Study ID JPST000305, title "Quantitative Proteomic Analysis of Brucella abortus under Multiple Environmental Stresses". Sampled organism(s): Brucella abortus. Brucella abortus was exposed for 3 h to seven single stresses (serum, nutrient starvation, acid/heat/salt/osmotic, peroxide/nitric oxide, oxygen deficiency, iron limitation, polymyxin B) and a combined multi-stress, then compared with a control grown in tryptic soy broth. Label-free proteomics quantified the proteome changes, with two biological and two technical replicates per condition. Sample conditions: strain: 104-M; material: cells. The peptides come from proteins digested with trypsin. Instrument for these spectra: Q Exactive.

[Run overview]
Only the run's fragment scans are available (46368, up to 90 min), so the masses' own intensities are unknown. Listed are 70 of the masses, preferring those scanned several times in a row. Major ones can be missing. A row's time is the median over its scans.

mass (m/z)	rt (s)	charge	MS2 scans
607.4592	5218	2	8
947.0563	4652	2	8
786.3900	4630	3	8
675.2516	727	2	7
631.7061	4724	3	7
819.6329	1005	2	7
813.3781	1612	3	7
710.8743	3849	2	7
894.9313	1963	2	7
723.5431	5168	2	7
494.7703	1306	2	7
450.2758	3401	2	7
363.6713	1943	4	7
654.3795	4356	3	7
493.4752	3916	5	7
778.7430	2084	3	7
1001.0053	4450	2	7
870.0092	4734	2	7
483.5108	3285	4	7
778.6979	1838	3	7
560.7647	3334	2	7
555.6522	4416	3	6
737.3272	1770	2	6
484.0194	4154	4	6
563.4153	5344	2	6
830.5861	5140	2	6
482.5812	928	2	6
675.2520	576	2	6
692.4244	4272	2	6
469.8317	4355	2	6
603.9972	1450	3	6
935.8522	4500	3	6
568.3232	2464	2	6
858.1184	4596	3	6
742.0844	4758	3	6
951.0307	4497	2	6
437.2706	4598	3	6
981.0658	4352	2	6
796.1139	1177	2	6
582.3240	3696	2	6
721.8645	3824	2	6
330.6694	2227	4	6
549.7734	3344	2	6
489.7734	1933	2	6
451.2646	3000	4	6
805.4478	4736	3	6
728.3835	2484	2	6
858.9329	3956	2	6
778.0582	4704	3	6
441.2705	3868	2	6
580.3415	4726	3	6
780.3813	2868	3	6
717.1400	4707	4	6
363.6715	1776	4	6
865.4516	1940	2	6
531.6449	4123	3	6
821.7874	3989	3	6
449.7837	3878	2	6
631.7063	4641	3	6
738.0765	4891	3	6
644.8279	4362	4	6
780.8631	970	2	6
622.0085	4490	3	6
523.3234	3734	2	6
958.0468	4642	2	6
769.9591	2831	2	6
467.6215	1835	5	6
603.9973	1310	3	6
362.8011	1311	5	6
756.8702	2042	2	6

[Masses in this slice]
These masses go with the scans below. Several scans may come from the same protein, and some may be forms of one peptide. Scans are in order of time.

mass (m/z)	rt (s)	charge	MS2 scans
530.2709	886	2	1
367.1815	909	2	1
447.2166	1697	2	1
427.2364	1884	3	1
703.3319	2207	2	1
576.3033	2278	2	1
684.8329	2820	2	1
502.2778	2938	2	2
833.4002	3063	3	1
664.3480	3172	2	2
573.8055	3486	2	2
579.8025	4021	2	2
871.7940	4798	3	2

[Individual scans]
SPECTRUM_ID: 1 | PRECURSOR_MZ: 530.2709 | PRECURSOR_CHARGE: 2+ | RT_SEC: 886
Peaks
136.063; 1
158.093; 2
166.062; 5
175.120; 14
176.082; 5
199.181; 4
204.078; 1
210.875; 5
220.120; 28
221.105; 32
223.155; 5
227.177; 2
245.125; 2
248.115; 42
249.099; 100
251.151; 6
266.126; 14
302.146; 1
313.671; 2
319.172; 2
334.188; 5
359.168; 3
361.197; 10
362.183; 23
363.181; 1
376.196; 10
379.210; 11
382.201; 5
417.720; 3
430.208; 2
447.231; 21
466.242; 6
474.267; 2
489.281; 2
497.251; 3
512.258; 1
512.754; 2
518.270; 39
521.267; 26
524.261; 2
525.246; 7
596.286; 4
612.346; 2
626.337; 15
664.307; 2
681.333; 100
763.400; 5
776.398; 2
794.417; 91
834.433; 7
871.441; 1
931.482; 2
Proposed sequence: QHIYAAGGSR, very strong, 99%
From: Dcp, peptidyl-dipeptidase Dcp (dcp, Q578Z9)
Assigned peaks: y1 = 175.120 | y3 = 319.172 | y4 = 376.196 | y5 = 447.231 | y6 = 518.270 | y7 = 681.333 | y8 = 794.417 | y9 = 931.482 | y9^2+ = 466.242 | b2 = 266.126 | b3 = 379.210 | y1-17 = 158.093 | y2-17 = 245.125 | y3-17 = 302.146 | y4-17 = 359.168 | y5-17 = 430.208 | y7-17 = 664.307 | b2-18 = 248.115 | b2-17 = 249.099 | b3-18 = 361.197 | b3-17 = 362.183 | b4-18 = 524.261 | b4-17 = 525.246 | b5-17 = 596.286 | parent-18^2+ = 521.267 | int HI-28 = 223.155 | int HI = 251.151
Likely co-fragmented peptide: LLAHHNSLR, 2+, precursor 530.80. Ions: b2 = 227.177 | y4 = 489.281 | y5 = 626.337 | y6 = 763.400 | y7 = 834.433

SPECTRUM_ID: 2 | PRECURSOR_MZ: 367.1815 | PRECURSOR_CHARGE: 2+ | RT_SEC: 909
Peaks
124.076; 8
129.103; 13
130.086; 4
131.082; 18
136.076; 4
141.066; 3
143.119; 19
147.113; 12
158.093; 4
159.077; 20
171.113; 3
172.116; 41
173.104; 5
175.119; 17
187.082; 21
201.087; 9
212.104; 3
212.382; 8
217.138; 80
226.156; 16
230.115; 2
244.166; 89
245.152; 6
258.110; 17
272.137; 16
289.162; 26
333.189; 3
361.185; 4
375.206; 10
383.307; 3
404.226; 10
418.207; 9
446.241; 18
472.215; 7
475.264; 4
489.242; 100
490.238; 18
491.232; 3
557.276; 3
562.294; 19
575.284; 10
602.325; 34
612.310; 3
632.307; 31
Proposed sequence: TGEAMPK, very strong, 99%
From: Dcp, peptidyl-dipeptidase Dcp (dcp, Q578Z9)
Assigned peaks: y1 = 147.113 | y2 = 244.166 | y3 = 375.206 | y4 = 446.241 | y5 = 575.284 | y6 = 632.307 | b2 = 159.077 | y1-18 = 129.103 | y1-17 = 130.086 | y2-18 = 226.156 | y5-18 = 557.276 | b2-18 = 141.066 | a2 = 131.082 | int GEA = 258.110

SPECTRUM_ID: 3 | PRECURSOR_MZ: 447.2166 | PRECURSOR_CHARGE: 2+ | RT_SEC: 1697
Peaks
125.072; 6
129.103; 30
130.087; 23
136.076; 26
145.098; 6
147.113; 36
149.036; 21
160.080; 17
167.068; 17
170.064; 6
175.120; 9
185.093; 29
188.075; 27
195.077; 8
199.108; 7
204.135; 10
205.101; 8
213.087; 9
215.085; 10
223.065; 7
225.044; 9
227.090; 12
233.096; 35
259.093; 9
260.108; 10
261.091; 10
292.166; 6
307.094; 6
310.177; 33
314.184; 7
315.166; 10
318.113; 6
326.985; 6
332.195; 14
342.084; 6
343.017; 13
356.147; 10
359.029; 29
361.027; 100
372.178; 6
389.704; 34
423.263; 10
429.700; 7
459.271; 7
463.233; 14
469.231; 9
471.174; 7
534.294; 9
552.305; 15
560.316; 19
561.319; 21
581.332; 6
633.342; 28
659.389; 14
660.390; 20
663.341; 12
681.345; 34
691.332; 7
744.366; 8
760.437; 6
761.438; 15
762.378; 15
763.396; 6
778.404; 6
Proposed sequence: DPEELYK, very strong, 99%
From: Dcp, peptidyl-dipeptidase Dcp (dcp, Q578Z9)
Assigned peaks: y1 = 147.113 | y2 = 310.177 | y3 = 423.263 | y4 = 552.305 | y5 = 681.345 | y6 = 778.404 | y6^2+ = 389.704 | b2 = 213.087 | b4 = 471.174 | y1-18 = 129.103 | y1-17 = 130.087 | y2-18 = 292.166 | y4-18 = 534.294 | y5-18 = 663.341 | b2-18 = 195.077 | a2 = 185.093 | int PEE = 356.147 | int EEL = 372.178 | int PEEL = 469.231 | immonium Y = 136.076

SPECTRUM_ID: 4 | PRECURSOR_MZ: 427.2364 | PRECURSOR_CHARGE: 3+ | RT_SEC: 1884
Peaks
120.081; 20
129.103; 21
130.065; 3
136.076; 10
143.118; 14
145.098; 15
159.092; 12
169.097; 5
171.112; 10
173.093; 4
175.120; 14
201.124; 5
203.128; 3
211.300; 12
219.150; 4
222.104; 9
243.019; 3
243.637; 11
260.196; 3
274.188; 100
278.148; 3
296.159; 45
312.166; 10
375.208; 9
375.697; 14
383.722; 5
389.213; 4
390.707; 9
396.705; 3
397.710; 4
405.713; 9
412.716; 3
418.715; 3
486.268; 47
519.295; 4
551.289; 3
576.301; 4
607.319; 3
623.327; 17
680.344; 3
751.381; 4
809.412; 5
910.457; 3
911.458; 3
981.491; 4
Proposed sequence: KGIATWHPDVR, very strong, 99%
From: Dcp, peptidyl-dipeptidase Dcp (dcp, Q578Z9)
Assigned peaks: y1 = 175.120 | y2 = 274.188 | y3 = 389.213 | y4 = 486.268 | y4^2+ = 243.637 | y5 = 623.327 | y5^2+ = 312.166 | y6 = 809.412 | y7 = 910.457 | y8 = 981.491 | y10^2+ = 576.301 | b2-17 = 169.097 | int GI-28 = 143.118 | int AT-28 = 145.098 | int GI = 171.112 | int AT = 173.093 | immonium W = 159.092 | y7 13C = 911.458

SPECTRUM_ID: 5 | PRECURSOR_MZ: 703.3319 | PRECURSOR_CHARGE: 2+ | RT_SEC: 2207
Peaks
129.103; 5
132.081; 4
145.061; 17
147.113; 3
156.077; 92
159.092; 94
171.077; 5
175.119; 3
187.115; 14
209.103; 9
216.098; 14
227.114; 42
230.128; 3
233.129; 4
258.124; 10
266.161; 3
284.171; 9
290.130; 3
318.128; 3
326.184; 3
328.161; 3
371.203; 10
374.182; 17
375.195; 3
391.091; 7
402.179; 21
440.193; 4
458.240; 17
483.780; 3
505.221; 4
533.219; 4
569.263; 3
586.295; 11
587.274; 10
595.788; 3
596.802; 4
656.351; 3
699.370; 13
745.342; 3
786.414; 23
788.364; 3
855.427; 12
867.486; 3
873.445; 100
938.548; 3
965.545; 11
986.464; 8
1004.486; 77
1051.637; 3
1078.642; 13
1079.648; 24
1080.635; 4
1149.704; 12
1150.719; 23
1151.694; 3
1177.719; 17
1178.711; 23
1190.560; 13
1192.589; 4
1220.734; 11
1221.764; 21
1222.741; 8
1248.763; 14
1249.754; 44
Proposed sequence: SGAWMSSLQSSHK, very strong, 99%
From: Dcp, peptidyl-dipeptidase Dcp (dcp, Q578Z9)
Assigned peaks: y1 = 147.113 | y2 = 284.171 | y3 = 371.203 | y4 = 458.240 | y5 = 586.295 | y7 = 786.414 | y8 = 873.445 | y9 = 1004.486 | y10 = 1190.560 | y10^2+ = 595.788 | b2 = 145.061 | b3 = 216.098 | b4 = 402.179 | b5 = 533.219 | y1-18 = 129.103 | y2-18 = 266.161 | y5-17 = 569.263 | y8-18 = 855.427 | y9-18 = 986.464 | y10-17^2+ = 587.274 | a4 = 374.182 | a5 = 505.221 | int AW-28 = 230.128 | int AW = 258.124 | int WM = 318.128 | int QSSH = 440.193 | immonium W = 159.092

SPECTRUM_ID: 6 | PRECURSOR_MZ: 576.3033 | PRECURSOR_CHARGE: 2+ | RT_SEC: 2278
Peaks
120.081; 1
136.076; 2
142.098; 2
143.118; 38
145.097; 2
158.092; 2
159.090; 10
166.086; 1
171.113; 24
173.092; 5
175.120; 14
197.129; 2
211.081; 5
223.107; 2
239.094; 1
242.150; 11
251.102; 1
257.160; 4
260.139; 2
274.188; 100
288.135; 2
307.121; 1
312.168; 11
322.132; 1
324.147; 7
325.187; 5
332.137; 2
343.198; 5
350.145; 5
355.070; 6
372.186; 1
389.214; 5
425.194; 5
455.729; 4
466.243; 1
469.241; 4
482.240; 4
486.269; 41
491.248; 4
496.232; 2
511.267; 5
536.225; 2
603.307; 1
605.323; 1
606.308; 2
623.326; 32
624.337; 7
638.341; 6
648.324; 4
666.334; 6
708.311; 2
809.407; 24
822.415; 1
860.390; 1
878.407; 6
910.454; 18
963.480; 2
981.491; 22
Relative to scan 4, this peptide measures about 128.10 Da lighter. Shared peaks include that scan's y2, y3, y4, y5, y5^2+, y6, y7 and y8.
Proposed sequence: GIATWHPDVR, very strong, 99%
From: Dcp, peptidyl-dipeptidase Dcp (dcp, Q578Z9)
Assigned peaks: y1 = 175.120 | y2 = 274.188 | y3 = 389.214 | y4 = 486.269 | y5 = 623.326 | y5^2+ = 312.168 | y6 = 809.407 | y7 = 910.454 | y7^2+ = 455.729 | y8 = 981.491 | y8^2+ = 491.248 | b2 = 171.113 | b3 = 242.150 | b4 = 343.198 | b6 = 666.334 | y1-17 = 158.092 | y2-17 = 257.160 | y3-17 = 372.186 | y4-17 = 469.241 | y8-18 = 963.480 | y8-18^2+ = 482.240 | b4-18 = 325.187 | b5-18 = 511.267 | b6-18 = 648.324 | a2 = 143.118 | a6 = 638.341 | int AT-28 = 145.097 | int AT = 173.092 | int TW-28 = 260.139 | int TW = 288.135 | int WH = 324.147 | int HPD = 350.145 | int TWH = 425.194 | int ATWH = 496.232 | int WHPD = 536.225 | immonium W = 159.090

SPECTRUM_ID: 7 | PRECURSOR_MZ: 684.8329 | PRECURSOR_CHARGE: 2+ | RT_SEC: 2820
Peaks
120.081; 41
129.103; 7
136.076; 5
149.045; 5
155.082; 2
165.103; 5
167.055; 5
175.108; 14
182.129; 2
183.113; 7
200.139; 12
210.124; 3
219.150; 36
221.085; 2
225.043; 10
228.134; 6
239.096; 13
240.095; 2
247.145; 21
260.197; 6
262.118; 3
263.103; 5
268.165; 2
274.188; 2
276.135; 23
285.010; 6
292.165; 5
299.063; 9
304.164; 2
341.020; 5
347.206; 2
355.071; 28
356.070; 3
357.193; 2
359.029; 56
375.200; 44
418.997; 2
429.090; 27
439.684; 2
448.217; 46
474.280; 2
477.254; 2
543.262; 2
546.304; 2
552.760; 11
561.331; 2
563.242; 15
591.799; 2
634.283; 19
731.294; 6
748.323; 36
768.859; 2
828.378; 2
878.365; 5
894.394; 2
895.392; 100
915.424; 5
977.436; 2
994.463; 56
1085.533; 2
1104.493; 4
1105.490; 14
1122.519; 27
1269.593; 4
Proposed sequence: VFQVFNADGSER, very strong, 99%
From: Dcp, peptidyl-dipeptidase Dcp (dcp, Q578Z9)
Assigned peaks: y2 = 304.164 | y4 = 448.217 | y5 = 563.242 | y6 = 634.283 | y7 = 748.323 | y8 = 895.392 | y9 = 994.463 | y10 = 1122.519 | y11 = 1269.593 | b2 = 247.145 | b3 = 375.200 | b4 = 474.280 | y7-17 = 731.294 | y8-17 = 878.365 | y8-17^2+ = 439.684 | y9-17 = 977.436 | y10-18 = 1104.493 | y10-17 = 1105.490 | y10-18^2+ = 552.760 | b3-18 = 357.193 | a2 = 219.150 | a3 = 347.206 | int QV-28 = 200.139 | int QV = 228.134 | int FN = 262.118 | int FQ = 276.135 | immonium F = 120.081

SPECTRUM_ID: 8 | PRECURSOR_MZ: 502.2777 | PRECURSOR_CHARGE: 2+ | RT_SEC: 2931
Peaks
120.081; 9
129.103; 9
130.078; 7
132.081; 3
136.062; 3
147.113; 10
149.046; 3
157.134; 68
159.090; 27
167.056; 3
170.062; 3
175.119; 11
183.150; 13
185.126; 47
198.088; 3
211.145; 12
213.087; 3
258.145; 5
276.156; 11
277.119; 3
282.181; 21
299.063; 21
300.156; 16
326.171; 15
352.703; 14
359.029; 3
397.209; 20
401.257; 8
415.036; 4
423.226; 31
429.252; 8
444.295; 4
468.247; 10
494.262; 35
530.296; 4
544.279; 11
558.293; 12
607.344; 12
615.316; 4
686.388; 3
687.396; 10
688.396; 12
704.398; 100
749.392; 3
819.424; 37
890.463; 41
Proposed sequence: IADPLAFEK, very strong, 99%
From: Dcp, peptidyl-dipeptidase Dcp (dcp, Q578Z9)
Assigned peaks: y1 = 147.113 | y2 = 276.156 | y3 = 423.226 | y4 = 494.262 | y5 = 607.344 | y6 = 704.398 | y6^2+ = 352.703 | y7 = 819.424 | y8 = 890.463 | b2 = 185.126 | b3 = 300.156 | b4 = 397.209 | y1-18 = 129.103 | y2-18 = 258.145 | y6-18 = 686.388 | a2 = 157.134 | int PL-28 = 183.150 | int PL = 211.145 | int DP = 213.087 | int FE = 277.119 | int PLA = 282.181 | int DPL = 326.171 | int PLAF = 429.252 | int PLAFE = 558.293 | immonium F = 120.081

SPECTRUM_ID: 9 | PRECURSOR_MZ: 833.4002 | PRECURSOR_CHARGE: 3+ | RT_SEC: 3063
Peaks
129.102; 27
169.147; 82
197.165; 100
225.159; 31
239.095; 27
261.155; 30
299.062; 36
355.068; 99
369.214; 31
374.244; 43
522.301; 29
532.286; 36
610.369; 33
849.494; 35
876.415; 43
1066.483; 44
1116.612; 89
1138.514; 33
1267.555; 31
Proposed sequence: no confident match

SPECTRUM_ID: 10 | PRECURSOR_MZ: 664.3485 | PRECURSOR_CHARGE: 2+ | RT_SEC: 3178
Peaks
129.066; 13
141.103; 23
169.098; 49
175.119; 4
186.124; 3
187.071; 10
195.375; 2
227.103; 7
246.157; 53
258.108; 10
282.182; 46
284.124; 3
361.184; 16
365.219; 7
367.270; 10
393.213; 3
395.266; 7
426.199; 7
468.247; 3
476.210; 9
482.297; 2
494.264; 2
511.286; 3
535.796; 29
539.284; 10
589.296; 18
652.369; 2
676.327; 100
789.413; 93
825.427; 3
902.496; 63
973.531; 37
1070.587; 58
Proposed sequence: AGEPALLSLDDAR, very strong, 99%
From: Dcp, peptidyl-dipeptidase Dcp (dcp, Q578Z9)
Assigned peaks: y1 = 175.119 | y2 = 246.157 | y3 = 361.184 | y4 = 476.210 | y5 = 589.296 | y6 = 676.327 | y7 = 789.413 | y8 = 902.496 | y9 = 973.531 | y10 = 1070.587 | y10^2+ = 535.796 | b2 = 129.066 | b3 = 258.108 | b5 = 426.199 | b6 = 539.284 | b7 = 652.369 | a6 = 511.286 | int PA-28 = 141.103 | int PA = 169.098 | int GE = 187.071 | int EP = 227.103 | int PAL = 282.182 | int GEP = 284.124 | int PALL = 395.266 | int PALLS = 482.297

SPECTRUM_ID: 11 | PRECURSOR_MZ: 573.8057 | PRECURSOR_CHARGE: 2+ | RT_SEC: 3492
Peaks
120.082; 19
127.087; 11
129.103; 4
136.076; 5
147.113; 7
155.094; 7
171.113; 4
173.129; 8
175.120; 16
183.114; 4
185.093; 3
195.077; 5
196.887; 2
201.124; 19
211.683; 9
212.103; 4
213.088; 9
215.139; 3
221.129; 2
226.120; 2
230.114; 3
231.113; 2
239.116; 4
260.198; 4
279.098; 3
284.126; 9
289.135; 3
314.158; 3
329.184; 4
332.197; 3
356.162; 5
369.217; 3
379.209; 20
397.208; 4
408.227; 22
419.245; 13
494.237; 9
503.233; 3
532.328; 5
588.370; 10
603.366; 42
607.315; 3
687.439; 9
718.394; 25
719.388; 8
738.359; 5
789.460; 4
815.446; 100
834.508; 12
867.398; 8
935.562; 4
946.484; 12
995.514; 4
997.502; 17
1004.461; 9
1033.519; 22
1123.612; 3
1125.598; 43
Proposed sequence: LSMPDAIIMR, very strong, 99%
From: Dcp, peptidyl-dipeptidase Dcp (dcp, Q578Z9)
Assigned peaks: y1 = 175.120 | y3 = 419.245 | y4 = 532.328 | y5 = 603.366 | y6 = 718.394 | y7 = 815.446 | y7^2+ = 408.227 | y8 = 946.484 | y9 = 1033.519 | b2 = 201.124 | y2-17 = 289.135 | b2-18 = 183.114 | b3-18 = 314.158 | a2 = 173.129 | int PD-28 = 185.093 | int PD = 213.088 | int PDA = 284.126 | int PDAI = 397.208
Likely co-fragmented peptide: GPQFIAVHEMLDGFR, 3+, precursor 572.96. Ions: y3 = 379.209 | y4 = 494.237 | y6 = 738.359 | y8 = 1004.461

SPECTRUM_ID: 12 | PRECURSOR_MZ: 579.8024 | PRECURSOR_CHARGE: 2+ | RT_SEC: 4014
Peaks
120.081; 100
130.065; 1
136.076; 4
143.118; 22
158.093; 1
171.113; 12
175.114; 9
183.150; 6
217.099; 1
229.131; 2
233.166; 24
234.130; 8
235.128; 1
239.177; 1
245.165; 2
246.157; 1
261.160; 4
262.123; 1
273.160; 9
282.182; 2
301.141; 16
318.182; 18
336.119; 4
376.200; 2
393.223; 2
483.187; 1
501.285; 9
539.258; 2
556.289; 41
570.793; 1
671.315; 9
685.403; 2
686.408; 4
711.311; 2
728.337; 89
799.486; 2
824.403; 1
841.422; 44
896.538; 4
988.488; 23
Proposed sequence: GLFLGDYFAR, very strong, 99%
From: Dcp, peptidyl-dipeptidase Dcp (dcp, Q578Z9)
Assigned peaks: y2 = 246.157 | y3 = 393.223 | y4 = 556.289 | y5 = 671.315 | y6 = 728.337 | y7 = 841.422 | y8 = 988.488 | b2 = 171.113 | b3 = 318.182 | y1-17 = 158.093 | y2-17 = 229.131 | y3-17 = 376.200 | y4-17 = 539.258 | y6-17 = 711.311 | y7-17 = 824.403 | a2 = 143.118 | parent-18^2+ = 570.793 | int LF-28 = 233.166 | int LF = 261.160 | int GDY = 336.119 | int GDYF = 483.187 | immonium F = 120.081 | immonium Y = 136.076

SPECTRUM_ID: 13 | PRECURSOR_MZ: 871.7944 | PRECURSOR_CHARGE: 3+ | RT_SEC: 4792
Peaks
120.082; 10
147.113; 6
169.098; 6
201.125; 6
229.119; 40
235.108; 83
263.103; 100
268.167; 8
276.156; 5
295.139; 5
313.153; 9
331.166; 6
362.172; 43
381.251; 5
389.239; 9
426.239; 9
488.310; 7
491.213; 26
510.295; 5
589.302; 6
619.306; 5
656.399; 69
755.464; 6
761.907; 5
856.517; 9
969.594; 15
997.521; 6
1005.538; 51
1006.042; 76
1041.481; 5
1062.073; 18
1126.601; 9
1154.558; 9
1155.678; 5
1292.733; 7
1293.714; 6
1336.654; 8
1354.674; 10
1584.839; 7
Proposed sequence: DFVELPSQLYEHWLTVPAVLEK, very strong, 99%
From: Dcp, peptidyl-dipeptidase Dcp (dcp, Q578Z9)
Assigned peaks: y1 = 147.113 | y2 = 276.156 | y3 = 389.239 | y4 = 488.310 | y6 = 656.399 | y7 = 755.464 | y8 = 856.517 | y9 = 969.594 | y10 = 1155.678 | y11 = 1292.733 | y13 = 1584.839 | y17^2+ = 1005.538 | y18^2+ = 1062.073 | y19^2+ = 1126.601 | b2 = 263.103 | b3 = 362.172 | b4 = 491.213 | a2 = 235.108 | int PA = 169.098 | int TV = 201.125 | int VE = 229.119 | int VPA = 268.167 | int PSQ-18 = 295.139 | int PSQ = 313.153 | int PAVL = 381.251 | int PAVLE = 510.295 | int PSQLY = 589.302 | immonium F = 120.082 | y17^2+ 13C = 1006.042

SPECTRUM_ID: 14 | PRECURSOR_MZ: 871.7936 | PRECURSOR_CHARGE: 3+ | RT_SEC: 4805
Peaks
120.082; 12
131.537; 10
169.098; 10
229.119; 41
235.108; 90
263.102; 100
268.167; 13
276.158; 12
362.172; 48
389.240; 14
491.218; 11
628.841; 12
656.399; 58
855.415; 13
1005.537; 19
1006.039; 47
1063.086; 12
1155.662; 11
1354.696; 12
The same precursor as scan 13 and at about the same time. The peaks in common include scan 13's b2, b3, b4, y2, y3, y6, y10 and y17^2+.
Proposed sequence: DFVELPSQLYEHWLTVPAVLEK, strong, 90%
From: Dcp, peptidyl-dipeptidase Dcp (dcp, Q578Z9)
Assigned peaks: y2 = 276.158 | y3 = 389.240 | y6 = 656.399 | y10 = 1155.662 | y17^2+ = 1005.537 | b2 = 263.102 | b3 = 362.172 | b4 = 491.218 | a2 = 235.108 | int PA = 169.098 | int VE = 229.119 | int VPA = 268.167 | immonium F = 120.082

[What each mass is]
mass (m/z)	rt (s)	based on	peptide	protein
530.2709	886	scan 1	QHIYAAGGSR	dcp
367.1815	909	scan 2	TGEAMPK	dcp
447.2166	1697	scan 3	DPEELYK	dcp
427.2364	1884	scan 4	KGIATWHPDVR	dcp
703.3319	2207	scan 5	SGAWMSSLQSSHK	dcp
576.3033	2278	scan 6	GIATWHPDVR	dcp
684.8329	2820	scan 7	VFQVFNADGSER	dcp
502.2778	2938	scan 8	IADPLAFEK	dcp
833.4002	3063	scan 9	no label	-
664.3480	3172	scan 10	AGEPALLSLDDAR	dcp
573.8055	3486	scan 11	LSMPDAIIMR	dcp
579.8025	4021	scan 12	GLFLGDYFAR	dcp
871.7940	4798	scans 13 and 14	DFVELPSQLYEHWLTVPAVLEK	dcp

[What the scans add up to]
- Scans 1, 2, 3, 4, 5, 6, 7, 8, 10, 11, 12, 13 and 14: 12 peptides of Dcp, peptidyl-dipeptidase Dcp (dcp, Q578Z9). These scans cover residues 388-420, 425-437, 457-469, 499-520, 527-533, 571-579, 585-594 and 647-663 of its 682 residues.